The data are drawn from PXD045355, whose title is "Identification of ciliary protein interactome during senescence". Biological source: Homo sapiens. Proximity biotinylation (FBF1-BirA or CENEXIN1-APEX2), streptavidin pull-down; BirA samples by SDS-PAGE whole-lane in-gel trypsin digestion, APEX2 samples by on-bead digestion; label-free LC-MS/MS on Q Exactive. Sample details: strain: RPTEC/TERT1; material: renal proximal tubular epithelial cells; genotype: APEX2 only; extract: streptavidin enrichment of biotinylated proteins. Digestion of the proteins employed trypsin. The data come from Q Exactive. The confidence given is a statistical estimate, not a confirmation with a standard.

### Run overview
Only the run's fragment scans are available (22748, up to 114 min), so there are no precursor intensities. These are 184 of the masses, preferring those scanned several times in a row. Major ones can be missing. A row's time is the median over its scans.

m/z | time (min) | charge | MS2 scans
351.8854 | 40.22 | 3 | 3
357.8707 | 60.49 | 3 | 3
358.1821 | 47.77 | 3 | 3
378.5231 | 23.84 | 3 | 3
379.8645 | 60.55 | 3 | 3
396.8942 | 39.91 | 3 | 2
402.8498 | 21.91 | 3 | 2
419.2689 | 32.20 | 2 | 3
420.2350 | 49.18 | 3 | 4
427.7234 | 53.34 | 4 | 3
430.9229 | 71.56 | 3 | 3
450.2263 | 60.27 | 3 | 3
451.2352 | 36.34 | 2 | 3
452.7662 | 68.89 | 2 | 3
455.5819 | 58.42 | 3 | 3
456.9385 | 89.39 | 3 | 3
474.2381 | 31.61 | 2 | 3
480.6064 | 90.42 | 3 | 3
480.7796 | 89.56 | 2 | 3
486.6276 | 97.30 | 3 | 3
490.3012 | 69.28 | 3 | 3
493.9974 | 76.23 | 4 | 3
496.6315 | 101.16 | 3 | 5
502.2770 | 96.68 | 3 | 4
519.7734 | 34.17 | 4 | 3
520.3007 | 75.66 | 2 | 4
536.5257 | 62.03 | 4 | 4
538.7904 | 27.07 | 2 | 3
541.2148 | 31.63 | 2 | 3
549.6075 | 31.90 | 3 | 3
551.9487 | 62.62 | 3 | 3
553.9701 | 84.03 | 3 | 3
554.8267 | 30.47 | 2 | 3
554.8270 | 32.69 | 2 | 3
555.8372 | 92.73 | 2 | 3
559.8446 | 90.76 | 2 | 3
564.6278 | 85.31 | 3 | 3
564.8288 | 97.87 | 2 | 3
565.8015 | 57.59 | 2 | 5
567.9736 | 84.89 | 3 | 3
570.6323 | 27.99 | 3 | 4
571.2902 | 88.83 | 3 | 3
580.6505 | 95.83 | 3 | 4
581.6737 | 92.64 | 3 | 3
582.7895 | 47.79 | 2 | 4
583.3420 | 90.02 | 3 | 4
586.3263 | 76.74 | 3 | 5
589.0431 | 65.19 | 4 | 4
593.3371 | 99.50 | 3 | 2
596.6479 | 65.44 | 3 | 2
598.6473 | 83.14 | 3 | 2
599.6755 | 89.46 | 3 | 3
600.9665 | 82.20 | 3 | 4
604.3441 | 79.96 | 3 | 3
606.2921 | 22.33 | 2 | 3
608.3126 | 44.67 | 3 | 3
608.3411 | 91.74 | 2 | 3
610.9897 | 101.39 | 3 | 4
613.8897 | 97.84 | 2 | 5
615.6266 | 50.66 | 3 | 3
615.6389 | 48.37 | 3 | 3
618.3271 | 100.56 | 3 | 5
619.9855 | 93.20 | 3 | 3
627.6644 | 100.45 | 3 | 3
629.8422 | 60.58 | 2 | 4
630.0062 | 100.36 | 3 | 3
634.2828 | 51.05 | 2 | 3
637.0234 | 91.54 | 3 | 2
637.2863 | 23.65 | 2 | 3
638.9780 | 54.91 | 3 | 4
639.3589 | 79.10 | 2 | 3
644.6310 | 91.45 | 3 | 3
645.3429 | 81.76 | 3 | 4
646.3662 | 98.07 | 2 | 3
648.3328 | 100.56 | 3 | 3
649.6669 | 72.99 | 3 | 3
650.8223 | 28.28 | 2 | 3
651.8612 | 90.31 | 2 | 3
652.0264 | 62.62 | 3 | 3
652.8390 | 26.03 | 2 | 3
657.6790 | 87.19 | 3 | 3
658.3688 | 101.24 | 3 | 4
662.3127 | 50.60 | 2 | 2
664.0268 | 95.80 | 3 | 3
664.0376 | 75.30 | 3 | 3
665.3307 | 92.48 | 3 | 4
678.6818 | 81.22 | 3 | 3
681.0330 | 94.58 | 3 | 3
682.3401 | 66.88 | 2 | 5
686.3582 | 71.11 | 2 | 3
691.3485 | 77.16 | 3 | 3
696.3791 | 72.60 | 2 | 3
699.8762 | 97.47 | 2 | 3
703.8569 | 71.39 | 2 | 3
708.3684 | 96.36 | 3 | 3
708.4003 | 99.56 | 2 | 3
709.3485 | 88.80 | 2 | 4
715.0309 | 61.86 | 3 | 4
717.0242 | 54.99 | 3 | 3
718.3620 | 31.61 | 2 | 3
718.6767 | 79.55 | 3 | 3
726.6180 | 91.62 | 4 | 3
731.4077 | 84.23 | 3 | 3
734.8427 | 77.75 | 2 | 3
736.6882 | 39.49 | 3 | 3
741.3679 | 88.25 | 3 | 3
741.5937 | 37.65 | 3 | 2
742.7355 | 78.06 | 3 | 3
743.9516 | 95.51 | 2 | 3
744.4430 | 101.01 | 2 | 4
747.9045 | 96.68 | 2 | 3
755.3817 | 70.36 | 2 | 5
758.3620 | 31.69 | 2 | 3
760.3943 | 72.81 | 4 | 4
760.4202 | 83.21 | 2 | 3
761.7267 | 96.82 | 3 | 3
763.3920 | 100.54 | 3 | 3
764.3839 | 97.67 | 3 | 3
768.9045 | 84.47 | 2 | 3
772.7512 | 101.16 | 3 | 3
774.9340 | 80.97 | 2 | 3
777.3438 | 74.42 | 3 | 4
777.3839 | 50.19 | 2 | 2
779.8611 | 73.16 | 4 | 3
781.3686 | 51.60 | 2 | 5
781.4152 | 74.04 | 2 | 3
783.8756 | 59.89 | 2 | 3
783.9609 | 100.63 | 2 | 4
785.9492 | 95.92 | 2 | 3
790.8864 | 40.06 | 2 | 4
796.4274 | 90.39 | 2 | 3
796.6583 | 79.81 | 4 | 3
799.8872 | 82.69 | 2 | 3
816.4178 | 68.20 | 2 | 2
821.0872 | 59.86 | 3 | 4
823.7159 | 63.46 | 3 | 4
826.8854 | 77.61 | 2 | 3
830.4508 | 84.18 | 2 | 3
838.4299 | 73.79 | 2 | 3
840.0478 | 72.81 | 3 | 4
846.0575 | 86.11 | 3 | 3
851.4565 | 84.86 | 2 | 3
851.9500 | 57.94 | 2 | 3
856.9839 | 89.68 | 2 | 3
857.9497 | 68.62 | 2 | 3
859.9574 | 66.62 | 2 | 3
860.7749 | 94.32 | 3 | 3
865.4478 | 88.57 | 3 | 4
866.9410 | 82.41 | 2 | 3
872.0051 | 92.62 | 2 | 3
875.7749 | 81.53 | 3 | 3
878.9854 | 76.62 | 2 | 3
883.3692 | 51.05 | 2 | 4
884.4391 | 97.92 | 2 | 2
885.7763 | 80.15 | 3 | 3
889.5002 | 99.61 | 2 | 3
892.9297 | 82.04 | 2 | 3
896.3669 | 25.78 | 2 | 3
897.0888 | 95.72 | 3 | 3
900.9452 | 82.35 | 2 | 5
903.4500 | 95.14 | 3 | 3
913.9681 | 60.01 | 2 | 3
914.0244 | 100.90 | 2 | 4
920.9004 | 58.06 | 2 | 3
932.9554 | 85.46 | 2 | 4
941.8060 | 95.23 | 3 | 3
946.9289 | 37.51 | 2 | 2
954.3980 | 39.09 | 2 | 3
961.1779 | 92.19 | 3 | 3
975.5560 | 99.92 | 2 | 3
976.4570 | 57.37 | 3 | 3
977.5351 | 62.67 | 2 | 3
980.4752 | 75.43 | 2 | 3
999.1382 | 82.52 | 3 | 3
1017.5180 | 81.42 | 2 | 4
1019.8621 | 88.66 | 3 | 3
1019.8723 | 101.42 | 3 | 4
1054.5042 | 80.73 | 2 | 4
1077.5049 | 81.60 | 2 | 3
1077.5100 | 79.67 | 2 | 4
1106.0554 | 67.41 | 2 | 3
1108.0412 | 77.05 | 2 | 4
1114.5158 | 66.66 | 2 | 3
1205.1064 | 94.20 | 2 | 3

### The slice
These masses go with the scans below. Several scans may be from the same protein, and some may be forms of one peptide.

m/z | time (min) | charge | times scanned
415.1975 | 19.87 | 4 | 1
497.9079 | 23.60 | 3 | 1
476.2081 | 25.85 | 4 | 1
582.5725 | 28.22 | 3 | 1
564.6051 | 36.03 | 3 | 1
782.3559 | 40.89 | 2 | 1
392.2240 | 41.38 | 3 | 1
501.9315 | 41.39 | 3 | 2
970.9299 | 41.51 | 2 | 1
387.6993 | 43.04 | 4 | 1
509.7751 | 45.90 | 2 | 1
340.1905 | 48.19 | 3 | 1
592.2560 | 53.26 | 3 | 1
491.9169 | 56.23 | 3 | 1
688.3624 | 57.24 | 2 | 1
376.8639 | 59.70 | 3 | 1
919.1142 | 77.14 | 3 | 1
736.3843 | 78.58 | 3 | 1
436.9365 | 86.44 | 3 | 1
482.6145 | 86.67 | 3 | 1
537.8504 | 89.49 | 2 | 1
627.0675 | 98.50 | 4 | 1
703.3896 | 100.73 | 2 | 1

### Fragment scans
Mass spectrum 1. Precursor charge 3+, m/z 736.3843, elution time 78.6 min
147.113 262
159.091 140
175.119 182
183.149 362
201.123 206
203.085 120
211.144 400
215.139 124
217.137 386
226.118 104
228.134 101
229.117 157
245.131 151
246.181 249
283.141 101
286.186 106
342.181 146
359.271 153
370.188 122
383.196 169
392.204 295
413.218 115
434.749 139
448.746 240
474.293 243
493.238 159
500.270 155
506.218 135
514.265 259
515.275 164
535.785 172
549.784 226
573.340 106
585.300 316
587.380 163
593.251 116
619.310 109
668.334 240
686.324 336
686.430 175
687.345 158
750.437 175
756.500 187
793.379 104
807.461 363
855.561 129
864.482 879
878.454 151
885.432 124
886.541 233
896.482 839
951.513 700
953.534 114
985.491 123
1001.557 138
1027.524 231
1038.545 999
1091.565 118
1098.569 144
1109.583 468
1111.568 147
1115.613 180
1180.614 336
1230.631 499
Ranked matches: {"GNKGDITPLMAASSGGYLDIVK": "almost certain, 99%"}
Ions assigned:
147.113 262 y1
159.091 140 none
175.119 182 none
183.149 362 internal PL-CO
201.123 206 internal DI-CO
203.085 120 internal MA
211.144 400 internal PL
215.139 124 internal IT
217.137 386 internal LM-CO
226.118 104 none
228.134 101 none
229.117 157 internal DI
245.131 151 internal LM
246.181 249 y2
283.141 101 b3-NH3
286.186 106 none
342.181 146 none
359.271 153 none
370.188 122 none
383.196 169 b8-H2O 2+
392.204 295 b8 2+
413.218 115 none
434.749 139 none
448.746 240 b9 2+
474.293 243 y4
493.238 159 none
500.270 155 none
506.218 135 none
514.265 259 b10 2+
515.275 164 none
535.785 172 none
549.784 226 b11 2+
573.340 106 none
585.300 316 b6
587.380 163 y5
593.251 116 none
619.310 109 none
668.334 240 b7-H2O
686.324 336 none
686.430 175 none
687.345 158 none
750.437 175 y6
756.500 187 none
793.379 104 none
807.461 363 y7
855.561 129 none
864.482 879 y8
878.454 151 none
885.432 124 none
886.541 233 none
896.482 839 b9
951.513 700 y9
953.534 114 none
985.491 123 none
1001.557 138 none
1027.524 231 b10
1038.545 999 y10
1091.565 118 y11-H2O
1098.569 144 b11
1109.583 468 y11
1111.568 147 none
1115.613 180 none
1180.614 336 y12
1230.631 499 none

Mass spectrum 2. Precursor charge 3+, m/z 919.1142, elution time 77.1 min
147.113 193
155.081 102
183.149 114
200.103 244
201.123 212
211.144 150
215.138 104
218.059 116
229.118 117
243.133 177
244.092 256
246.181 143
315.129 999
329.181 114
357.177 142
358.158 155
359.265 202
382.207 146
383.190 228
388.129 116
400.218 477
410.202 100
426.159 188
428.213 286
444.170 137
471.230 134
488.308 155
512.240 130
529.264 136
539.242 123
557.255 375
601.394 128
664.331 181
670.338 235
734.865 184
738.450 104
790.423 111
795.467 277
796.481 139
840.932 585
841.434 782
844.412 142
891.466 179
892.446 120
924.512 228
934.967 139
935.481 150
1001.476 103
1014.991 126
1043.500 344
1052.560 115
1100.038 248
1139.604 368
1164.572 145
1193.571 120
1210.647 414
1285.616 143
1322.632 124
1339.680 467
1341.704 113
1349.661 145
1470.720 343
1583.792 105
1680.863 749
Ranked matches: {"AGADIELGC(+57.02)STPLMEASQEGHLELVK": "almost certain, 99%"}
Ions assigned:
147.113 193 y1
155.081 102 none
183.149 114 internal PL-CO
200.103 244 b3
201.123 212 internal DI-CO
211.144 150 internal PL
215.138 104 internal IE-CO
218.059 116 internal GC(+57.02)
229.118 117 internal DI
243.133 177 internal IE
244.092 256 internal GAD
246.181 143 y2
315.129 999 b4
329.181 114 none
357.177 142 internal GADI
358.158 155 internal DIE
359.265 202 y3
382.207 146 none
383.190 228 none
388.129 116 none
400.218 477 a5
410.202 100 b5-H2O
426.159 188 none
428.213 286 b5
444.170 137 none
471.230 134 internal PLME
488.308 155 y4
512.240 130 none
529.264 136 a6
539.242 123 b6-H2O
557.255 375 b6
601.394 128 y5
664.331 181 none
670.338 235 b7
734.865 184 none
738.450 104 y6
790.423 111 none
795.467 277 y7
796.481 139 none
840.932 585 y15 2+
841.434 782 y15 2+ iso1
844.412 142 none
891.466 179 y16 2+
892.446 120 none
924.512 228 y8
934.967 139 y17 2+
935.481 150 none
1001.476 103 none
1014.991 126 y18 2+
1043.500 344 y19 2+
1052.560 115 y9
1100.038 248 y20 2+
1139.604 368 y10
1164.572 145 y21 2+
1193.571 120 none
1210.647 414 y11
1285.616 143 b13
1322.632 124 none
1339.680 467 y12
1341.704 113 none
1349.661 145 none
1470.720 343 y13
1583.792 105 y14
1680.863 749 y15

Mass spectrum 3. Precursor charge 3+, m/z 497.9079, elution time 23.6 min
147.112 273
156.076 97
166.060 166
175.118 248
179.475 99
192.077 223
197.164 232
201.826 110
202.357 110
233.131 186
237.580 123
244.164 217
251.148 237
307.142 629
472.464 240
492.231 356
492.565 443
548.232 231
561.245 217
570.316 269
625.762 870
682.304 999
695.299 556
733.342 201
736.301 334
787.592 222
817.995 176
Ranked matches: {"KIEEAEREAEC(+57.02)K": "highly likely, 90%"}
Ions assigned:
147.112 273 y1
156.076 97 none
166.060 166 none
175.118 248 none
179.475 99 none
192.077 223 none
197.164 232 none
201.826 110 none
202.357 110 none
233.131 186 none
237.580 123 none
244.164 217 none
251.148 237 none
307.142 629 y2
472.464 240 none
492.231 356 p-NH3 3+
492.565 443 p-NH3 3+ iso1
548.232 231 none
561.245 217 y9 2+
570.316 269 none
625.762 870 y10 2+
682.304 999 y11 2+
695.299 556 none
733.342 201 none
736.301 334 none
787.592 222 none
817.995 176 none

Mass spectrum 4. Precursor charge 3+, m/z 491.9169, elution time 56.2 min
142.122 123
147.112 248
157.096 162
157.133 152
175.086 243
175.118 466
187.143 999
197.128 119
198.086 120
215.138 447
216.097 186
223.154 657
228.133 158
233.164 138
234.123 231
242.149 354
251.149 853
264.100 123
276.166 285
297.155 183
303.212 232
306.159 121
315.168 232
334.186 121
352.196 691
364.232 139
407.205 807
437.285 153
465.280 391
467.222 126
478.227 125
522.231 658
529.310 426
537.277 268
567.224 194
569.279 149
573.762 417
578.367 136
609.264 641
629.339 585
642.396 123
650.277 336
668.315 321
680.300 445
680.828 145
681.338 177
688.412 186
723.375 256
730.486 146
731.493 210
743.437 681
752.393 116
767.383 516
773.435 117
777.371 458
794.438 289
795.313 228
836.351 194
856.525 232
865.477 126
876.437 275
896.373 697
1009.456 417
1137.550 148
Ranked matches: {"ITLHITDASDMTR": "almost certain, 99%"}
Ions assigned:
142.122 123 none
147.112 248 none
157.096 162 none
157.133 152 none
175.086 243 none
175.118 466 y1
187.143 999 a2
197.128 119 b2-H2O
198.086 120 none
215.138 447 b2
216.097 186 none
223.154 657 none
228.133 158 none
233.164 138 none
234.123 231 none
242.149 354 none
251.149 853 none
264.100 123 none
276.166 285 y2
297.155 183 none
303.212 232 none
306.159 121 none
315.168 232 none
334.186 121 internal TLH-H2O
352.196 691 internal TLH
364.232 139 internal LHI
407.205 807 y3
437.285 153 a4
465.280 391 b4
467.222 126 internal HITD
478.227 125 none
522.231 658 y4
529.310 426 none
537.277 268 none
567.224 194 none
569.279 149 none
573.762 417 y10 2+
578.367 136 b5
609.264 641 y5
629.339 585 none
642.396 123 none
650.277 336 none
668.315 321 none
680.300 445 y6
680.828 145 y12 2+
681.338 177 none
688.412 186 none
723.375 256 none
730.486 146 none
731.493 210 none
743.437 681 none
752.393 116 none
767.383 516 none
773.435 117 none
777.371 458 none
794.438 289 b7
795.313 228 none
836.351 194 none
856.525 232 none
865.477 126 b8
876.437 275 none
896.373 697 y8
1009.456 417 y9
1137.550 148 none

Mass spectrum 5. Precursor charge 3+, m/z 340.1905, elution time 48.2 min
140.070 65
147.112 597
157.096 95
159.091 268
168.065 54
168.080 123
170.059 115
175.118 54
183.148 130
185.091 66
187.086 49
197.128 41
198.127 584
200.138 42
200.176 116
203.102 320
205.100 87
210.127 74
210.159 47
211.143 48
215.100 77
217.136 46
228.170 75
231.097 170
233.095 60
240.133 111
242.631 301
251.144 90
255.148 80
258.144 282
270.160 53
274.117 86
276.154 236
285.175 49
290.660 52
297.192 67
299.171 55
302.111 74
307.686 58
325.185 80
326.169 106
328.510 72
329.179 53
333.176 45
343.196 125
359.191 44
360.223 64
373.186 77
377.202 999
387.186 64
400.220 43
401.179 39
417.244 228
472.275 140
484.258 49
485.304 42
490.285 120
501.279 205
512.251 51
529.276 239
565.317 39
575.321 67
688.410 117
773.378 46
Ranked matches: {"KVDWLTEK": "almost certain, 99%"}
Ions assigned:
140.070 65 none
147.112 597 y1
157.096 95 none
159.091 268 W immonium
168.065 54 none
168.080 123 none
170.059 115 none
175.118 54 none
183.148 130 none
185.091 66 none
187.086 49 none
197.128 41 none
198.127 584 none
200.138 42 none
200.176 116 a2
203.102 320 internal TE-CO
205.100 87 none
210.127 74 none
210.159 47 b2-H2O
211.143 48 b2-NH3
215.100 77 internal VD
217.136 46 none
228.170 75 b2
231.097 170 internal TE
233.095 60 none
240.133 111 none
242.631 301 none
251.144 90 none
255.148 80 none
258.144 282 y2-H2O
270.160 53 none
274.117 86 internal DW-CO
276.154 236 y2
285.175 49 none
290.660 52 none
297.192 67 none
299.171 55 none
302.111 74 internal DW
307.686 58 none
325.185 80 b3-H2O
326.169 106 b3-NH3
328.510 72 none
329.179 53 none
333.176 45 none
343.196 125 b3
359.191 44 y3-H2O
360.223 64 none
373.186 77 none
377.202 999 y3
387.186 64 none
400.220 43 none
401.179 39 internal VDW
417.244 228 none
472.275 140 y4-H2O
484.258 49 none
485.304 42 none
490.285 120 y4
501.279 205 a4
512.251 51 b4-NH3
529.276 239 b4
565.317 39 none
575.321 67 none
688.410 117 none
773.378 46 y6-H2O

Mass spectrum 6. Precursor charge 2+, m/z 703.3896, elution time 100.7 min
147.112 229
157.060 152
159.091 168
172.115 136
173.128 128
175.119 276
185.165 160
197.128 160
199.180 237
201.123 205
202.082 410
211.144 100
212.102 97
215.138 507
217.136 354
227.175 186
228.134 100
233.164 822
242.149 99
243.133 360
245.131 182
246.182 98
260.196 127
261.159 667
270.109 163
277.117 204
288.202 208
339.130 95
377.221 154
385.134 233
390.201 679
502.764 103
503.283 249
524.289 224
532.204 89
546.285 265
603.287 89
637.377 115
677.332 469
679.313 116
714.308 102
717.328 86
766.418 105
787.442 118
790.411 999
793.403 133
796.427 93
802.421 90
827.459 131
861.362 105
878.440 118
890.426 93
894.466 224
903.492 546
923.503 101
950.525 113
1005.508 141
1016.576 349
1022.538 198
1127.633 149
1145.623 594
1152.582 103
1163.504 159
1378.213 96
Ranked matches: {"LFELILMEEIR": "almost certain, 99%"}
Ions assigned:
147.112 229 none
157.060 152 none
159.091 168 none
172.115 136 none
173.128 128 none
175.119 276 y1
185.165 160 none
197.128 160 none
199.180 237 internal LI-CO
201.123 205 none
202.082 410 none
211.144 100 none
212.102 97 none
215.138 507 internal EL-CO
217.136 354 internal LM-CO
227.175 186 internal LI
228.134 100 none
233.164 822 a2
242.149 99 none
243.133 360 internal EL
245.131 182 internal LM
246.182 98 none
260.196 127 none
261.159 667 b2
270.109 163 none
277.117 204 internal FE
288.202 208 y2
339.130 95 none
377.221 154 none
385.134 233 none
390.201 679 b3
502.764 103 none
503.283 249 b4
524.289 224 none
532.204 89 none
546.285 265 y4
603.287 89 none
637.377 115 none
677.332 469 y5
679.313 116 none
714.308 102 none
717.328 86 none
766.418 105 none
787.442 118 none
790.411 999 y6
793.403 133 none
796.427 93 none
802.421 90 none
827.459 131 none
861.362 105 none
878.440 118 none
890.426 93 none
894.466 224 none
903.492 546 y7
923.503 101 none
950.525 113 none
1005.508 141 none
1016.576 349 y8
1022.538 198 none
1127.633 149 none
1145.623 594 y9
1152.582 103 none
1163.504 159 none
1378.213 96 none

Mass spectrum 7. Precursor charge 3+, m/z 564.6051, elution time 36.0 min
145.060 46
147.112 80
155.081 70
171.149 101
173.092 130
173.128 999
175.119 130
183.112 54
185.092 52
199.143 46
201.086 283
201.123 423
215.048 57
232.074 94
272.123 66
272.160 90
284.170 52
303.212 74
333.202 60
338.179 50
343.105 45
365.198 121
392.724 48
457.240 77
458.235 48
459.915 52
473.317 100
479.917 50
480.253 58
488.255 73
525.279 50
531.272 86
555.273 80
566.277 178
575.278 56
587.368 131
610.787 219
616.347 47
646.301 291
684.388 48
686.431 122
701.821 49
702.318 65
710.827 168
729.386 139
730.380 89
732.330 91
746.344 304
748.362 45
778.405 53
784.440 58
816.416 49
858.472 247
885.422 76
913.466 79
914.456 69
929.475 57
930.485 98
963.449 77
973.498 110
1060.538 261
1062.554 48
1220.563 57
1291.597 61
Ranked matches: {"SLAEAC(+57.02)SDGDVNAVRK": "almost certain, 99%"}
Ions assigned:
145.060 46 none
147.112 80 y1
155.081 70 none
171.149 101 none
173.092 130 internal AE-CO
173.128 999 a2
175.119 130 none
183.112 54 b2-H2O
185.092 52 none
199.143 46 none
201.086 283 internal AE
201.123 423 b2
215.048 57 none
232.074 94 internal AC(+57.02)
272.123 66 internal AEA
272.160 90 b3
284.170 52 none
303.212 74 y2
333.202 60 none
338.179 50 none
343.105 45 none
365.198 121 none
392.724 48 y7-NH3 2+
457.240 77 none
458.235 48 none
459.915 52 none
473.317 100 y4
479.917 50 none
480.253 58 none
488.255 73 none
525.279 50 none
531.272 86 none
555.273 80 none
566.277 178 none
575.278 56 none
587.368 131 y5
610.787 219 y11 2+
616.347 47 none
646.301 291 y12 2+
684.388 48 none
686.431 122 y6
701.821 49 y13-H2O 2+
702.318 65 y13-NH3 2+
710.827 168 y13 2+
729.386 139 none
730.380 89 none
732.330 91 none
746.344 304 y14 2+
748.362 45 none
778.405 53 none
784.440 58 y7-NH3
816.416 49 none
858.472 247 y8
885.422 76 none
913.466 79 none
914.456 69 none
929.475 57 none
930.485 98 none
963.449 77 none
973.498 110 y9
1060.538 261 y10
1062.554 48 none
1220.563 57 y11
1291.597 61 y12

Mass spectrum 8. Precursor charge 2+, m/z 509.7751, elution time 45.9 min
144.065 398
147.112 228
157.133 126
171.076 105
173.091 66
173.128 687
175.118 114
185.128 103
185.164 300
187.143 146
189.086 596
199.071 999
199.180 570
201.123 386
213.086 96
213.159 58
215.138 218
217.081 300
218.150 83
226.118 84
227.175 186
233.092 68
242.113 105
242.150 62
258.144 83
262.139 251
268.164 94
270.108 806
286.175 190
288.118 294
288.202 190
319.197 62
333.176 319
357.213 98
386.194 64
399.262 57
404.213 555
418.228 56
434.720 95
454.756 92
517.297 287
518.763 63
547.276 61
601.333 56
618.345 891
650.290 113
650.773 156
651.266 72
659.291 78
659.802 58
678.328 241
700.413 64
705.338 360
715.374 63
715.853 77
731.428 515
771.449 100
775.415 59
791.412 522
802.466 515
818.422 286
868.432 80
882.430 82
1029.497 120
Ranked matches: {"DTALTIAADK": "almost certain, 99%"}
Ions assigned:
144.065 398 none
147.112 228 y1
157.133 126 internal AL-CO
171.076 105 none
173.091 66 internal TA
173.128 687 none
175.118 114 none
185.128 103 internal AL
185.164 300 none
187.143 146 internal LT-CO
189.086 596 a2
199.071 999 b2-H2O
199.180 570 none
201.123 386 none
213.086 96 none
213.159 58 none
215.138 218 internal LT
217.081 300 b2
218.150 83 none
226.118 84 none
227.175 186 none
233.092 68 none
242.113 105 none
242.150 62 none
258.144 83 none
262.139 251 y2
268.164 94 internal TAL-H2O
270.108 806 b3-H2O
286.175 190 internal TAL
288.118 294 b3
288.202 190 none
319.197 62 none
333.176 319 y3
357.213 98 y7-H2O 2+
386.194 64 none
399.262 57 internal ALTI
404.213 555 y4
418.228 56 none
434.720 95 none
454.756 92 none
517.297 287 y5
518.763 63 none
547.276 61 none
601.333 56 none
618.345 891 y6
650.290 113 none
650.773 156 none
651.266 72 none
659.291 78 none
659.802 58 none
678.328 241 none
700.413 64 none
705.338 360 none
715.374 63 none
715.853 77 none
731.428 515 y7
771.449 100 none
775.415 59 none
791.412 522 none
802.466 515 y8
818.422 286 none
868.432 80 none
882.430 82 none
1029.497 120 none

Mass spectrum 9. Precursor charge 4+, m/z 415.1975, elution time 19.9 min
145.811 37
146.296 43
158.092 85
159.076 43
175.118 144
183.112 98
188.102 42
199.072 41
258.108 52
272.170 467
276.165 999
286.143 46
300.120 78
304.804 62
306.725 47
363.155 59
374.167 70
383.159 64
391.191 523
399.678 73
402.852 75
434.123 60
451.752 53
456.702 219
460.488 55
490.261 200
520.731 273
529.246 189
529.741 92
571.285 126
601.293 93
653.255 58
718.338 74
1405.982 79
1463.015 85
Ranked matches: {"MKAENSHNAGQVDTR": "almost certain, 99%"}
Ions assigned:
145.811 37 none
146.296 43 none
158.092 85 y1-NH3
159.076 43 none
175.118 144 y1
183.112 98 none
188.102 42 none
199.072 41 none
258.108 52 none
272.170 467 none
276.165 999 y2
286.143 46 none
300.120 78 none
304.804 62 b8 3+
306.725 47 none
363.155 59 none
374.167 70 y3-NH3
383.159 64 none
391.191 523 y3
399.678 73 b7 2+
402.852 75 none
434.123 60 none
451.752 53 none
456.702 219 b8 2+
460.488 55 none
490.261 200 y4
520.731 273 b10 2+
529.246 189 none
529.741 92 none
571.285 126 none
601.293 93 y5-NH3
653.255 58 none
718.338 74 none
1405.982 79 none
1463.015 85 none

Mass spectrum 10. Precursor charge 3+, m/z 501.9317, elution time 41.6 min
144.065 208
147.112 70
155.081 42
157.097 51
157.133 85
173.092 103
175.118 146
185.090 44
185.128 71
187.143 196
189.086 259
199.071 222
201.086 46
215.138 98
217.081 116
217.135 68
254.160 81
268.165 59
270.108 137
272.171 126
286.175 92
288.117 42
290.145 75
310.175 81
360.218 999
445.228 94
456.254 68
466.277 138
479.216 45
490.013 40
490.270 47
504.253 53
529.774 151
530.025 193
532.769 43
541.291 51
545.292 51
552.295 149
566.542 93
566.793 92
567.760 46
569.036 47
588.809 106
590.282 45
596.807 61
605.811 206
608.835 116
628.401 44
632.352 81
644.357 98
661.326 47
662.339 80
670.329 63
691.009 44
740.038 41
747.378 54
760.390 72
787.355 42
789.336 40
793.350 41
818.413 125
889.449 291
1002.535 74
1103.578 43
Compared with scan 8, this peptide measures about 485.24 Da heavier. Recurring here: scan 8's b2, b3 and y1. Moved by the same mass: that scan's y2 to 747.378 (y6 here), y3 to 818.413 (y7 here), y4 to 889.449 (y8 here), y5 to 1002.535 (y9 here), y6 to 1103.578 (y10 here).
Ranked matches: {"DTALTIAADKGHYK": "almost certain, 99%"}
Ions assigned:
144.065 208 none
147.112 70 y1
155.081 42 none
157.097 51 none
157.133 85 none
173.092 103 none
175.118 146 none
185.090 44 none
185.128 71 none
187.143 196 none
189.086 259 a2
199.071 222 b2-H2O
201.086 46 none
215.138 98 none
217.081 116 b2
217.135 68 none
254.160 81 none
268.165 59 internal TAL-H2O
270.108 137 b3-H2O
272.171 126 none
286.175 92 internal TAL
288.117 42 b3
290.145 75 none
310.175 81 y2
360.218 999 none
445.228 94 y8 2+
456.254 68 none
466.277 138 none
479.216 45 none
490.013 40 none
490.270 47 none
504.253 53 y4
529.774 151 none
530.025 193 none
532.769 43 none
541.291 51 none
545.292 51 none
552.295 149 y10 2+
566.542 93 none
566.793 92 none
567.760 46 none
569.036 47 none
588.809 106 b12-H2O 2+
590.282 45 none
596.807 61 none
605.811 206 none
608.835 116 y11 2+
628.401 44 none
632.352 81 y5
644.357 98 y12 2+
661.326 47 none
662.339 80 none
670.329 63 b13-H2O 2+
691.009 44 none
740.038 41 none
747.378 54 y6
760.390 72 none
787.355 42 none
789.336 40 none
793.350 41 none
818.413 125 y7
889.449 291 y8
1002.535 74 y9
1103.578 43 y10

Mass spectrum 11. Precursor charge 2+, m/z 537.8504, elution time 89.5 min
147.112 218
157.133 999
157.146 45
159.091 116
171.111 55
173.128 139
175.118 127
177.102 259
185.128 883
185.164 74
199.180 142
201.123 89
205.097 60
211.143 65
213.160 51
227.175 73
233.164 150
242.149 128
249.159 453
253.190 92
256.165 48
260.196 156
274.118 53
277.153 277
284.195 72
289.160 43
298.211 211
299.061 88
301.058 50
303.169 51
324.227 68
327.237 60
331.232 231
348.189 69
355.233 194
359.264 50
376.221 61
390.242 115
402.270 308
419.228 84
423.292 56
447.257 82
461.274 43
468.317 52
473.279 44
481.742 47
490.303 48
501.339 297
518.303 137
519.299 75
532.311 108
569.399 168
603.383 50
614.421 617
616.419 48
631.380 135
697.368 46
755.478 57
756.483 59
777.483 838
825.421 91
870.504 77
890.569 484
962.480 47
Ranked matches: {"ALLYLVAALK": "almost certain, 99%"}
Ions assigned:
147.112 218 y1
157.133 999 a2
157.146 45 none
159.091 116 none
171.111 55 internal VA
173.128 139 none
175.118 127 none
177.102 259 none
185.128 883 b2
185.164 74 internal LV-CO
199.180 142 internal LL-CO
201.123 89 none
205.097 60 none
211.143 65 none
213.160 51 internal LV
227.175 73 internal LL
233.164 150 none
242.149 128 internal VAA
249.159 453 internal LY-CO
253.190 92 none
256.165 48 internal AAL
260.196 156 y2
274.118 53 none
277.153 277 internal LY
284.195 72 internal LVA
289.160 43 none
298.211 211 b3
299.061 88 none
301.058 50 none
303.169 51 none
324.227 68 none
327.237 60 none
331.232 231 y3
348.189 69 none
355.233 194 internal LVAA
359.264 50 none
376.221 61 internal YLV
390.242 115 none
402.270 308 y4
419.228 84 none
423.292 56 none
447.257 82 internal YLVA
461.274 43 b4
468.317 52 none
473.279 44 none
481.742 47 none
490.303 48 none
501.339 297 y5
518.303 137 none
519.299 75 none
532.311 108 none
569.399 168 none
603.383 50 none
614.421 617 y6
616.419 48 none
631.380 135 none
697.368 46 none
755.478 57 none
756.483 59 none
777.483 838 y7
825.421 91 none
870.504 77 none
890.569 484 y8
962.480 47 none

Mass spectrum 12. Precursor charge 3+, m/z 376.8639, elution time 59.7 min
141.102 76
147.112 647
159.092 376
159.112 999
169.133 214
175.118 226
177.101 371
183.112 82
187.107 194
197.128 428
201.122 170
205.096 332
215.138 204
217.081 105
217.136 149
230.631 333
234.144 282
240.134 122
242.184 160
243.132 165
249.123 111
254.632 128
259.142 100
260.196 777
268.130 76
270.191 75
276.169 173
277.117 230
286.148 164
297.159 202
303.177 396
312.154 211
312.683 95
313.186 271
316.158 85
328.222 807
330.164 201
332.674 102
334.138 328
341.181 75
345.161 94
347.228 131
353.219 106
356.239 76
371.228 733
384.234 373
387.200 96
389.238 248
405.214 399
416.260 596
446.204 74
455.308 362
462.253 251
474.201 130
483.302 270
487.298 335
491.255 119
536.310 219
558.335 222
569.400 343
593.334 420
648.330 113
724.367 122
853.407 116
Ranked matches: {"FKEMGFELK": "almost certain, 99%"}
Ions assigned:
141.102 76 none
147.112 647 y1
159.092 376 none
159.112 999 none
169.133 214 none
175.118 226 none
177.101 371 none
183.112 82 none
187.107 194 none
197.128 428 none
201.122 170 none
205.096 332 none
215.138 204 none
217.081 105 none
217.136 149 none
230.631 333 none
234.144 282 none
240.134 122 none
242.184 160 y2-H2O
243.132 165 none
249.123 111 none
254.632 128 none
259.142 100 b2-NH3
260.196 777 y2
268.130 76 none
270.191 75 none
276.169 173 b2
277.117 230 none
286.148 164 none
297.159 202 none
303.177 396 none
312.154 211 none
312.683 95 none
313.186 271 none
316.158 85 none
328.222 807 none
330.164 201 none
332.674 102 none
334.138 328 internal GFE
341.181 75 none
345.161 94 none
347.228 131 none
353.219 106 none
356.239 76 none
371.228 733 y3-H2O
384.234 373 none
387.200 96 b3-H2O
389.238 248 y3
405.214 399 b3
416.260 596 none
446.204 74 internal KEMG
455.308 362 none
462.253 251 none
474.201 130 none
483.302 270 none
487.298 335 none
491.255 119 y8 2+
536.310 219 y4
558.335 222 none
569.400 343 none
593.334 420 none
648.330 113 none
724.367 122 y6
853.407 116 y7

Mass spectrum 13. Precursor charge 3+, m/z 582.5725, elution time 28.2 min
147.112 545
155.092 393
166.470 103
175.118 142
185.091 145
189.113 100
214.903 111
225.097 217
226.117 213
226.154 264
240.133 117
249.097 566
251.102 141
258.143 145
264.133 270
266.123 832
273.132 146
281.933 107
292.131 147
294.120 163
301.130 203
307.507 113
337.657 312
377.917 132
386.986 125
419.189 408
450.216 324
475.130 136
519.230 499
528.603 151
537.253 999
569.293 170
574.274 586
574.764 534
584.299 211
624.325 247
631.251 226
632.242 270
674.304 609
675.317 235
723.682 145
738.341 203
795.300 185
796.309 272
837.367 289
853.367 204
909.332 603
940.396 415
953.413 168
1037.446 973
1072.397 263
Ranked matches: {"HQYSDYDYHSSSEK": "almost certain, 99%"}
Ions assigned:
147.112 545 y1
155.092 393 none
166.470 103 none
175.118 142 none
185.091 145 none
189.113 100 none
214.903 111 none
225.097 217 internal HS
226.117 213 none
226.154 264 none
240.133 117 none
249.097 566 b2-NH3
251.102 141 internal YS
258.143 145 y2-H2O
264.133 270 none
266.123 832 b2
273.132 146 internal YH-CO
281.933 107 none
292.131 147 none
294.120 163 none
301.130 203 internal YH
307.507 113 none
337.657 312 y6 2+
377.917 132 none
386.986 125 none
419.189 408 y7 2+
450.216 324 y4
475.130 136 none
519.230 499 none
528.603 151 none
537.253 999 y5
569.293 170 none
574.274 586 none
574.764 534 none
584.299 211 none
624.325 247 none
631.251 226 b5
632.242 270 none
674.304 609 y6
675.317 235 none
723.682 145 none
738.341 203 none
795.300 185 none
796.309 272 y13-NH3 2+
837.367 289 y7
853.367 204 none
909.332 603 b7
940.396 415 none
953.413 168 none
1037.446 973 none
1072.397 263 b8

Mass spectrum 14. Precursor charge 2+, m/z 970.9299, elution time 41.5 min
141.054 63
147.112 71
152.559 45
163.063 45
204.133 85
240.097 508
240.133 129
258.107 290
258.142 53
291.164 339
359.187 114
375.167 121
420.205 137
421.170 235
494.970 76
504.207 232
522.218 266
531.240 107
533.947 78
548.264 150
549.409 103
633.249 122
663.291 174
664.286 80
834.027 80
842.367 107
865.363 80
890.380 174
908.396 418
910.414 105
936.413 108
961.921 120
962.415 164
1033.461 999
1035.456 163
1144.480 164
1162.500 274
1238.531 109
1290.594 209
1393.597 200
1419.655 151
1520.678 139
Ranked matches: {"(+42.01)-SQYTEKEPAAMDQESGK": "almost certain, 99%"}
Ions assigned:
141.054 63 none
147.112 71 y1
152.559 45 none
163.063 45 none
204.133 85 y2
240.097 508 b2-H2O
240.133 129 internal PAA
258.107 290 b2
258.142 53 internal EK
291.164 339 y3
359.187 114 none
375.167 121 none
420.205 137 y4
421.170 235 b3
494.970 76 none
504.207 232 b4-H2O
522.218 266 b4
531.240 107 y5-NH3
533.947 78 none
548.264 150 y5
549.409 103 none
633.249 122 b5-H2O
663.291 174 y6
664.286 80 none
834.027 80 none
842.367 107 y15 2+
865.363 80 y8
890.380 174 b7-H2O
908.396 418 b7
910.414 105 none
936.413 108 y9
961.921 120 p-H2O 2+
962.415 164 p-NH3 2+
1033.461 999 y10
1035.456 163 none
1144.480 164 y11-H2O
1162.500 274 y11
1238.531 109 none
1290.594 209 y12
1393.597 200 b12
1419.655 151 none
1520.678 139 y14

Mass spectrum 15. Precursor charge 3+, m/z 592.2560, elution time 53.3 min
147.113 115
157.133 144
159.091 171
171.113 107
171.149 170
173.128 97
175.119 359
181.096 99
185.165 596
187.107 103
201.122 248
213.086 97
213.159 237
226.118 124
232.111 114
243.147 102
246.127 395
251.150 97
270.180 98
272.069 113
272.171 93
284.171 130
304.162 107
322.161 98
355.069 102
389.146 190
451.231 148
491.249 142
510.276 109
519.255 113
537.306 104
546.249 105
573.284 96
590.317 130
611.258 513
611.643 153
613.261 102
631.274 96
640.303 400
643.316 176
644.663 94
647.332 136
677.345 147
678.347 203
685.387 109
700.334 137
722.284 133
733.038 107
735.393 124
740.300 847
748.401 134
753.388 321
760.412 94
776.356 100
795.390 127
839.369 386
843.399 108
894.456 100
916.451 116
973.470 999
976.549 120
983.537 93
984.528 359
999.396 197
Ranked matches: {"NKEFQEC(+57.02)VEC(+57.02)FER": "almost certain, 99%"}
Ions assigned:
147.113 115 none
157.133 144 none
159.091 171 none
171.113 107 none
171.149 170 none
173.128 97 none
175.119 359 y1
181.096 99 none
185.165 596 none
187.107 103 none
201.122 248 none
213.086 97 none
213.159 237 none
226.118 124 y3 2+
232.111 114 none
243.147 102 b2
246.127 395 none
251.150 97 none
270.180 98 none
272.069 113 none
272.171 93 none
284.171 130 none
304.162 107 y2
322.161 98 none
355.069 102 none
389.146 190 internal EC(+57.02)V
451.231 148 y3
491.249 142 none
510.276 109 none
519.255 113 b4
537.306 104 none
546.249 105 none
573.284 96 none
590.317 130 none
611.258 513 y4
611.643 153 none
613.261 102 none
631.274 96 none
640.303 400 none
643.316 176 none
644.663 94 none
647.332 136 none
677.345 147 none
678.347 203 none
685.387 109 none
700.334 137 none
722.284 133 y5-H2O
733.038 107 none
735.393 124 none
740.300 847 y5
748.401 134 none
753.388 321 none
760.412 94 none
776.356 100 b6
795.390 127 none
839.369 386 y6
843.399 108 none
894.456 100 none
916.451 116 none
973.470 999 none
976.549 120 none
983.537 93 none
984.528 359 none
999.396 197 y7

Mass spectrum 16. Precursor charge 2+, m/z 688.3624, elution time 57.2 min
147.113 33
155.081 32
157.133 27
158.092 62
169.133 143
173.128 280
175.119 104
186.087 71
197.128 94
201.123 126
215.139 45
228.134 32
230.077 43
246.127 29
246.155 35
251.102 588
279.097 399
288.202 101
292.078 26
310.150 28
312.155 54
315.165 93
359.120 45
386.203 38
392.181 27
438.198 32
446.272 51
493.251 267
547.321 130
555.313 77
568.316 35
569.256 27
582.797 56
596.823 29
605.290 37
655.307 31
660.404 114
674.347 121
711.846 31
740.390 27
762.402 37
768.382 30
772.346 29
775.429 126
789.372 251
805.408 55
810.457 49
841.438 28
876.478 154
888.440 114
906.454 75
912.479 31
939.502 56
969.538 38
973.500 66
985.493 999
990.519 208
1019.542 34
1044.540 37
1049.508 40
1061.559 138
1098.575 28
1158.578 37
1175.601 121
Ranked matches: {"SLNANTDITSLAR": "almost certain, 99%"}
Ions assigned:
147.113 33 none
155.081 32 none
157.133 27 none
158.092 62 y1-NH3
169.133 143 none
173.128 280 a2
175.119 104 y1
186.087 71 none
197.128 94 none
201.123 126 b2
215.139 45 none
228.134 32 none
230.077 43 none
246.127 29 none
246.155 35 y2
251.102 588 none
279.097 399 none
288.202 101 none
292.078 26 none
310.150 28 none
312.155 54 none
315.165 93 b3
359.120 45 none
386.203 38 b4
392.181 27 none
438.198 32 none
446.272 51 y4
493.251 267 none
547.321 130 y5
555.313 77 none
568.316 35 none
569.256 27 none
582.797 56 none
596.823 29 none
605.290 37 none
655.307 31 none
660.404 114 y6
674.347 121 none
711.846 31 none
740.390 27 none
762.402 37 none
768.382 30 none
772.346 29 none
775.429 126 y7
789.372 251 none
805.408 55 none
810.457 49 none
841.438 28 none
876.478 154 y8
888.440 114 none
906.454 75 none
912.479 31 none
939.502 56 none
969.538 38 none
973.500 66 y9-NH3
985.493 999 none
990.519 208 y9
1019.542 34 none
1044.540 37 y10-NH3
1049.508 40 none
1061.559 138 y10
1098.575 28 none
1158.578 37 y11-NH3
1175.601 121 y11

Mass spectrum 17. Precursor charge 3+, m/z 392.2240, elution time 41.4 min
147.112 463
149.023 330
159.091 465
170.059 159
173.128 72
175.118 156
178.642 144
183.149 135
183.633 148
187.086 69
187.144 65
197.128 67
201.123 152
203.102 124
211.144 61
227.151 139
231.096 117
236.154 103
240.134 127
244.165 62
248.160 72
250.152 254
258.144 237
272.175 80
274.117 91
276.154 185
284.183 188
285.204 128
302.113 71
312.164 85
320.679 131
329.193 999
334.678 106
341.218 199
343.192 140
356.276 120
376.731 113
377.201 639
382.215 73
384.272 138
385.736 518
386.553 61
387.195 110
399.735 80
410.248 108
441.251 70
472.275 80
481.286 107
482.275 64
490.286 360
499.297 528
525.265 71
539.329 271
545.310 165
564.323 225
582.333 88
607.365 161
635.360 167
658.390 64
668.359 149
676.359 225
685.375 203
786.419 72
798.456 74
Relative to scan 5, this peptide measures about 156.10 Da heavier. Recurring here: that scan's y1, y2, y3 and y4. Shifted by that mass: scan 5's b2 to 384.272 (b3 here), b3 to 499.297 (b4 here), b4 to 685.375 (b5 here).
Ranked matches: {"RKVDWLTEK": "almost certain, 99%"}
Ions assigned:
147.112 463 y1
149.023 330 none
159.091 465 W immonium
170.059 159 none
173.128 72 none
175.118 156 none
178.642 144 none
183.149 135 none
183.633 148 b3-H2O 2+
187.086 69 none
187.144 65 none
197.128 67 none
201.123 152 none
203.102 124 internal TE-CO
211.144 61 none
227.151 139 none
231.096 117 internal TE
236.154 103 none
240.134 127 none
244.165 62 none
248.160 72 none
250.152 254 b4 2+
258.144 237 y2-H2O
272.175 80 none
274.117 91 internal DW-CO
276.154 185 y2
284.183 188 none
285.204 128 b2
302.113 71 internal DW
312.164 85 none
320.679 131 none
329.193 999 none
334.678 106 b5-NH3 2+
341.218 199 none
343.192 140 b5 2+
356.276 120 a3
376.731 113 none
377.201 639 y3
382.215 73 none
384.272 138 b3
385.736 518 none
386.553 61 none
387.195 110 y6-H2O 2+
399.735 80 b6 2+
410.248 108 none
441.251 70 b7-H2O 2+
472.275 80 y4-H2O
481.286 107 b4-H2O
482.275 64 b4-NH3
490.286 360 y4
499.297 528 b4
525.265 71 none
539.329 271 none
545.310 165 none
564.323 225 none
582.333 88 none
607.365 161 none
635.360 167 none
658.390 64 none
668.359 149 none
676.359 225 y5
685.375 203 b5
786.419 72 none
798.456 74 b6

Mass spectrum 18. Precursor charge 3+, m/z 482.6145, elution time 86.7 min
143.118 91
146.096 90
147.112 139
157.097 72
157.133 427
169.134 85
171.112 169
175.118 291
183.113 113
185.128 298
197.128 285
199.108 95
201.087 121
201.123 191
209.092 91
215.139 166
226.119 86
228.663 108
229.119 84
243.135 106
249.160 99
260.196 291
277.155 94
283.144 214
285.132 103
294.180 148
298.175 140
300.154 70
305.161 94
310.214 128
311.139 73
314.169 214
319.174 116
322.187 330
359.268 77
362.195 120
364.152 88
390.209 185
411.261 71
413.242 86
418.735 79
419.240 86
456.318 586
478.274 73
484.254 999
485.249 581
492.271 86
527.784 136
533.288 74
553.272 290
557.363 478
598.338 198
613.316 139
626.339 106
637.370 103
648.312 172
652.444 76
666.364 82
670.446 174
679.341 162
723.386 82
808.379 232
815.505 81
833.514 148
Ranked matches: {"ALEVAEYLTPVLK": "almost certain, 99%"}
Ions assigned:
143.118 91 none
146.096 90 none
147.112 139 y1
157.097 72 none
157.133 427 a2
169.134 85 none
171.112 169 none
175.118 291 none
183.113 113 none
185.128 298 b2
197.128 285 none
199.108 95 none
201.087 121 none
201.123 191 none
209.092 91 none
215.139 166 none
226.119 86 none
228.663 108 y4 2+
229.119 84 none
243.135 106 none
249.160 99 none
260.196 291 y2
277.155 94 none
283.144 214 none
285.132 103 none
294.180 148 none
298.175 140 internal TPV
300.154 70 internal EVA
305.161 94 none
310.214 128 internal PVL
311.139 73 none
314.169 214 b3
319.174 116 none
322.187 330 none
359.268 77 y3
362.195 120 none
364.152 88 internal AEY
390.209 185 none
411.261 71 internal LTPV
413.242 86 b4
418.735 79 none
419.240 86 none
456.318 586 y4
478.274 73 none
484.254 999 none
485.249 581 none
492.271 86 none
527.784 136 none
533.288 74 none
553.272 290 none
557.363 478 y5
598.338 198 none
613.316 139 b6
626.339 106 none
637.370 103 none
648.312 172 none
652.444 76 y6-H2O
666.364 82 none
670.446 174 y6
679.341 162 none
723.386 82 none
808.379 232 none
815.505 81 y7-H2O
833.514 148 y7

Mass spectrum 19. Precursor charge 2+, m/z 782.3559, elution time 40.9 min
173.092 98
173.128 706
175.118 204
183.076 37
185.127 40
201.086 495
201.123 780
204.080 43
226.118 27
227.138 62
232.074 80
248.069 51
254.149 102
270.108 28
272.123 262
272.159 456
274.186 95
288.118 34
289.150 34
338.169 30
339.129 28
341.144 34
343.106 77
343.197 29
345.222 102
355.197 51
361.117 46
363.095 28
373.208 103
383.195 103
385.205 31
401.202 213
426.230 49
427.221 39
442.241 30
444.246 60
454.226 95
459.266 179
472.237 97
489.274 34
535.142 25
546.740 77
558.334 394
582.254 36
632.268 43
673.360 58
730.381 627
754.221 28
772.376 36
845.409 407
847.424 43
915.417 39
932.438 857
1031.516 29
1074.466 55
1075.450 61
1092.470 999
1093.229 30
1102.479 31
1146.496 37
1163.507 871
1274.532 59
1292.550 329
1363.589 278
Compared with scan 7, this peptide measures about 128.10 Da lighter. The peaks in common include scan 7's b2 and b3. Shifted by that mass: that scan's y2 to 175.118 (y1 here), y4 to 345.222 (y3 here), y5 to 459.266 (y4 here), y6 to 558.334 (y5 here), y8 to 730.381 (y7 here).
Ranked matches: {"SLAEAC(+57.02)SDGDVNAVR": "almost certain, 99%"}
Ions assigned:
173.092 98 internal AE-CO
173.128 706 a2
175.118 204 y1
183.076 37 internal AE-H2O
185.127 40 internal LA
201.086 495 internal AE
201.123 780 b2
204.080 43 internal AC(+57.02)-CO
226.118 27 none
227.138 62 none
232.074 80 internal AC(+57.02)
248.069 51 internal C(+57.02)S
254.149 102 b3-H2O
270.108 28 none
272.123 262 internal AEA
272.159 456 b3
274.186 95 y2
288.118 34 none
289.150 34 none
338.169 30 none
339.129 28 none
341.144 34 none
343.106 77 internal EAC(+57.02)-H2O
343.197 29 none
345.222 102 y3
355.197 51 none
361.117 46 internal EAC(+57.02)
363.095 28 internal C(+57.02)SD
373.208 103 a4
383.195 103 b4-H2O
385.205 31 internal LAEA
401.202 213 b4
426.230 49 none
427.221 39 none
442.241 30 y4-NH3
444.246 60 a5
454.226 95 b5-H2O
459.266 179 y4
472.237 97 b5
489.274 34 none
535.142 25 none
546.740 77 y10 2+
558.334 394 y5
582.254 36 y11 2+
632.268 43 b6
673.360 58 y6
730.381 627 y7
754.221 28 none
772.376 36 none
845.409 407 y8
847.424 43 none
915.417 39 y9-NH3
932.438 857 y9
1031.516 29 none
1074.466 55 y10-H2O
1075.450 61 y10-NH3
1092.470 999 y10
1093.229 30 none
1102.479 31 none
1146.496 37 none
1163.507 871 y11
1274.532 59 y12-H2O
1292.550 329 y12
1363.589 278 y13

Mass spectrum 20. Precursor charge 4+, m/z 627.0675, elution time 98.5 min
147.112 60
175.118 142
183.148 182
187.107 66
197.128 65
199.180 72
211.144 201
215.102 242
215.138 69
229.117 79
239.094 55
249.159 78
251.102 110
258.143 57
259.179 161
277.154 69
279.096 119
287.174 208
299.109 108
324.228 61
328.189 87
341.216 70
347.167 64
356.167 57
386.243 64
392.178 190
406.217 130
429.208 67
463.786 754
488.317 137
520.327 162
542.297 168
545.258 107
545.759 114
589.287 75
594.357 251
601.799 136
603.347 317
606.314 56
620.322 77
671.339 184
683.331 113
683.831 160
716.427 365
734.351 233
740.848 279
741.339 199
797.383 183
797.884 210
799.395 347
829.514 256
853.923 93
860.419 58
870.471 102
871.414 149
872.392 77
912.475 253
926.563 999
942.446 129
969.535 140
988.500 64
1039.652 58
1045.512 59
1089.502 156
Ranked matches: {"KGENIEQILDYLFAHGQLC(+57.02)EK": "almost certain, 99%"}
Ions assigned:
147.112 60 y1
175.118 142 none
183.148 182 none
187.107 66 none
197.128 65 none
199.180 72 none
211.144 201 none
215.102 242 none
215.138 69 none
229.117 79 none
239.094 55 none
249.159 78 none
251.102 110 none
258.143 57 y2-H2O
259.179 161 none
277.154 69 none
279.096 119 none
287.174 208 a3
299.109 108 none
324.228 61 none
328.189 87 none
341.216 70 none
347.167 64 none
356.167 57 none
386.243 64 none
392.178 190 internal LDY
406.217 130 none
429.208 67 b4
463.786 754 none
488.317 137 none
520.327 162 none
542.297 168 b5
545.258 107 y9 2+
545.759 114 y9 2+ iso1
589.287 75 none
594.357 251 none
601.799 136 y10 2+
603.347 317 none
606.314 56 none
620.322 77 none
671.339 184 b6
683.331 113 y11 2+
683.831 160 y11 2+ iso1
716.427 365 none
734.351 233 y6
740.848 279 y12 2+
741.339 199 none
797.383 183 y13 2+
797.884 210 y13 2+ iso1
799.395 347 b7
829.514 256 none
853.923 93 y14 2+
860.419 58 none
870.471 102 none
871.414 149 y7
872.392 77 none
912.475 253 b8
926.563 999 none
942.446 129 y8
969.535 140 none
988.500 64 none
1039.652 58 none
1045.512 59 none
1089.502 156 y9
Apparently also in the isolation window: VDLPLIDSLIR/2 at m/z 627.38, with 175.118 = y1; 215.102 = b2; 488.317 = y4; 603.347 = y5; 716.427 = y6; 829.514 = y7; 926.563 = y8; 1039.652 = y9

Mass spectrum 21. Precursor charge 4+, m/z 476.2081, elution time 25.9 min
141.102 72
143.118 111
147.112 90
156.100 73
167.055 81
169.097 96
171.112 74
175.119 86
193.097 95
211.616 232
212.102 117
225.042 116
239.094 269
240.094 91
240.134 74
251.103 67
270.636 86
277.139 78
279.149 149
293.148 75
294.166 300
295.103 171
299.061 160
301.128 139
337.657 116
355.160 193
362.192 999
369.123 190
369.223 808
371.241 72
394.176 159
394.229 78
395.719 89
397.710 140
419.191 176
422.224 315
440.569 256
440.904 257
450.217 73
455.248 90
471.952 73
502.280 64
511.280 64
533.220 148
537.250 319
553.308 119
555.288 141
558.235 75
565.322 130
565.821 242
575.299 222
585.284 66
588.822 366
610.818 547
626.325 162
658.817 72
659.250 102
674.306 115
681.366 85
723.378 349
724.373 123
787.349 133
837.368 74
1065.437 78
Compared with scan 13, the neutral mass is about 156.11 Da heavier. The peaks in common include that scan's y1, y4, y5, y6, y6 2+, y7 and y7 2+. Moved by the same mass: scan 13's b2 to 422.224 (b3 here), b5 to 787.349 (b6 here), b7 to 1065.437 (b8 here).
Ranked matches: {"RHQYSDYDYHSSSEK": "almost certain, 99%"}
Ions assigned:
141.102 72 none
143.118 111 none
147.112 90 y1
156.100 73 none
167.055 81 none
169.097 96 none
171.112 74 none
175.119 86 none
193.097 95 none
211.616 232 b3 2+
212.102 117 none
225.042 116 none
239.094 269 none
240.094 91 none
240.134 74 none
251.103 67 none
270.636 86 none
277.139 78 b2-NH3
279.149 149 none
293.148 75 b4 2+
294.166 300 b2
295.103 171 none
299.061 160 none
301.128 139 none
337.657 116 y6 2+
355.160 193 none
362.192 999 none
369.123 190 none
369.223 808 none
371.241 72 none
394.176 159 b6 2+
394.229 78 a3
395.719 89 none
397.710 140 none
419.191 176 y7 2+
422.224 315 b3
440.569 256 none
440.904 257 none
450.217 73 y4
455.248 90 none
471.952 73 p-NH3 4+
502.280 64 none
511.280 64 none
533.220 148 b8 2+
537.250 319 y5
553.308 119 none
555.288 141 none
558.235 75 y9 2+
565.322 130 none
565.821 242 none
575.299 222 none
585.284 66 b4
588.822 366 none
610.818 547 none
626.325 162 none
658.817 72 none
659.250 102 none
674.306 115 y6
681.366 85 none
723.378 349 none
724.373 123 none
787.349 133 b6
837.368 74 y7
1065.437 78 b8
Apparently also in the isolation window: ASAPAADPPR/2 at m/z 476.75, with 175.119 = y1; 369.223 = y3; 555.288 = y5; 626.325 = y6; 723.378 = y7

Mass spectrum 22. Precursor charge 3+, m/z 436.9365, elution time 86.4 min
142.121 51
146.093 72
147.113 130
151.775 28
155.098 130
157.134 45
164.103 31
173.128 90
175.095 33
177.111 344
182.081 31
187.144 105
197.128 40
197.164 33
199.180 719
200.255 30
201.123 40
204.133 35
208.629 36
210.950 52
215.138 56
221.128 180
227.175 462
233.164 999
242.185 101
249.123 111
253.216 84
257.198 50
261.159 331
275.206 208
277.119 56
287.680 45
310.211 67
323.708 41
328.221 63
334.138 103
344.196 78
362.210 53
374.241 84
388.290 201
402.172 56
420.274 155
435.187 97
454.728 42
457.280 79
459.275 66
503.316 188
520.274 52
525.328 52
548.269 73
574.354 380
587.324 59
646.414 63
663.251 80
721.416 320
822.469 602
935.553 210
Ranked matches: {"FLLLTFADLKK": "almost certain, 99%"}
Ions assigned:
142.121 51 none
146.093 72 none
147.113 130 y1
151.775 28 none
155.098 130 none
157.134 45 none
164.103 31 none
173.128 90 none
175.095 33 none
177.111 344 none
182.081 31 none
187.144 105 internal LT-CO
197.128 40 internal LT-H2O
197.164 33 none
199.180 719 internal LL-CO
200.255 30 none
201.123 40 none
204.133 35 none
208.629 36 none
210.950 52 none
215.138 56 internal LT
221.128 180 internal TF-CO
227.175 462 internal LL
233.164 999 a2
242.185 101 internal LK
249.123 111 internal TF
253.216 84 none
257.198 50 y2-H2O
261.159 331 b2
275.206 208 y2
277.119 56 none
287.680 45 y5 2+
310.211 67 internal LLT-H2O
323.708 41 none
328.221 63 internal LLT
334.138 103 internal FAD
344.196 78 none
362.210 53 none
374.241 84 b3
388.290 201 y3
402.172 56 none
420.274 155 none
435.187 97 internal TFAD
454.728 42 none
457.280 79 none
459.275 66 y8-H2O 2+
503.316 188 y4
520.274 52 none
525.328 52 none
548.269 73 none
574.354 380 y5
587.324 59 none
646.414 63 none
663.251 80 none
721.416 320 y6
822.469 602 y7
935.553 210 y8

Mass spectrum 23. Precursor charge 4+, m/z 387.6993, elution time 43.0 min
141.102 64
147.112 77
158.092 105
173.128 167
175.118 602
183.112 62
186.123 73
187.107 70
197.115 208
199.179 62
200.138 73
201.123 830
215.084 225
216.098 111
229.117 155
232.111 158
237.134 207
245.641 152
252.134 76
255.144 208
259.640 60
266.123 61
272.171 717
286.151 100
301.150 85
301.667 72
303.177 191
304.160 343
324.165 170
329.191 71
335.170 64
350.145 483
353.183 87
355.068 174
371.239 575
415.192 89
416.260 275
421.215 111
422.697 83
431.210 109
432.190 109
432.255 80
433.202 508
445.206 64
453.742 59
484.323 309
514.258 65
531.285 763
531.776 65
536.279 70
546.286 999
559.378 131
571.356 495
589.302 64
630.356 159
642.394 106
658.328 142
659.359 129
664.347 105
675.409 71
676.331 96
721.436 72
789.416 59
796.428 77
Ranked matches: {"C(+57.02)VNIHQHLLEER": "almost certain, 99%"}
Ions assigned:
141.102 64 none
147.112 77 none
158.092 105 y1-NH3
173.128 167 none
175.118 602 y1
183.112 62 none
186.123 73 none
187.107 70 none
197.115 208 none
199.179 62 none
200.138 73 none
201.123 830 none
215.084 225 none
216.098 111 none
229.117 155 none
232.111 158 a2
237.134 207 none
245.641 152 none
252.134 76 none
255.144 208 none
259.640 60 none
266.123 61 none
272.171 717 none
286.151 100 y2-H2O
301.150 85 none
301.667 72 none
303.177 191 none
304.160 343 y2
324.165 170 none
329.191 71 none
335.170 64 none
350.145 483 none
353.183 87 none
355.068 174 none
371.239 575 none
415.192 89 y3-H2O
416.260 275 none
421.215 111 none
422.697 83 none
431.210 109 none
432.190 109 none
432.255 80 none
433.202 508 y3
445.206 64 b7 2+
453.742 59 y7-H2O 2+
484.323 309 none
514.258 65 none
531.285 763 none
531.776 65 none
536.279 70 none
546.286 999 y4
559.378 131 none
571.356 495 none
589.302 64 none
630.356 159 none
642.394 106 none
658.328 142 none
659.359 129 none
664.347 105 none
675.409 71 none
676.331 96 none
721.436 72 none
789.416 59 none
796.428 77 y6
Apparently also in the isolation window: VHSPPASLVPR/3 at m/z 387.22, with 237.134 = b2; 272.171 = y2; 324.165 = b3; 371.239 = y3; 421.215 = b4; 484.323 = y4; 571.356 = y5; 642.394 = y6

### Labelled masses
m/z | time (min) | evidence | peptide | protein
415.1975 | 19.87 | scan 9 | MKAENSHNAGQVDTR | ANKHD1
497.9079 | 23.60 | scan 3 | KIEEAEREAEC(+57.02)K | UBAP1
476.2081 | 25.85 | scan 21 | RHQYSDYDYHSSSEK | TJP2
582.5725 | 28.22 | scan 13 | HQYSDYDYHSSSEK | TJP2
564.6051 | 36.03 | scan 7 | SLAEAC(+57.02)SDGDVNAVRK | ANKHD1
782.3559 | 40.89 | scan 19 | SLAEAC(+57.02)SDGDVNAVR | ANKHD1
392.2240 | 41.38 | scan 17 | RKVDWLTEK | EIF4A1 (or a close relative)
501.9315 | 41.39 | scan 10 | DTALTIAADKGHYK | ANKHD1 (or a close relative)
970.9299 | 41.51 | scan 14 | (+42.01)-SQYTEKEPAAMDQESGK | PJA2
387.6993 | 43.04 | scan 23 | C(+57.02)VNIHQHLLEER | TTC27
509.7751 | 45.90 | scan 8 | DTALTIAADK | ANKHD1 (or a close relative)
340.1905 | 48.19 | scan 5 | KVDWLTEK | EIF4A1 (or a close relative)
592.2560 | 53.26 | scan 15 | NKEFQEC(+57.02)VEC(+57.02)FER | TTC27
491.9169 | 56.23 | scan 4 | ITLHITDASDMTR | ZPR1
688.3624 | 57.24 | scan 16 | SLNANTDITSLAR | KIFAP3
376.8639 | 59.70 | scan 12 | FKEMGFELK | UBAP1
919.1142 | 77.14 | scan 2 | AGADIELGC(+57.02)STPLMEASQEGHLELVK | ANKHD1
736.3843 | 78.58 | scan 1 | GNKGDITPLMAASSGGYLDIVK | ANKHD1
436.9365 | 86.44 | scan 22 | FLLLTFADLKK | ATG7
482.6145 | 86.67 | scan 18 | ALEVAEYLTPVLK | ATG3
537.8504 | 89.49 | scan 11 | ALLYLVAALK | FANCG
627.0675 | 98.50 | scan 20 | KGENIEQILDYLFAHGQLC(+57.02)EK | UBAP1
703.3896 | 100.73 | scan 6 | LFELILMEEIR | AKT1 (or a close relative)

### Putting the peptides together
- Scans 1, 2, 7, 8, 9, 10 and 19: 7 peptides of Ankyrin repeat and KH domain-containing protein 1 (ANKHD1, Q8IWZ3). These scans cover residues 193-223, 268-289, 527-552 and 1293-1306 of its 2542 residues. 2 of the peptides could also come from a close relative.
- Scans 3, 12 and 20: 3 peptides of Ubiquitin-associated protein 1 (UBAP1, Q9NZ09). These scans cover residues 71-82, 416-436 and 467-475 of its 502 residues.
- Scans 5 and 17: 2 peptides of Eukaryotic initiation factor 4A-I (EIF4A1, P60842). These scans cover residues 283-291 of its 406 residues. Each could also come from a close relative.
- Scans 13 and 21: 2 peptides of Tight junction protein 2 (TJP2, Q9UDY2). These scans cover residues 420-434 of its 1190 residues.
- Scans 15 and 23: 2 peptides of Tetratricopeptide repeat protein 27 (TTC27, Q6P3X3). These scans cover residues 188-199 and 540-552 of its 843 residues.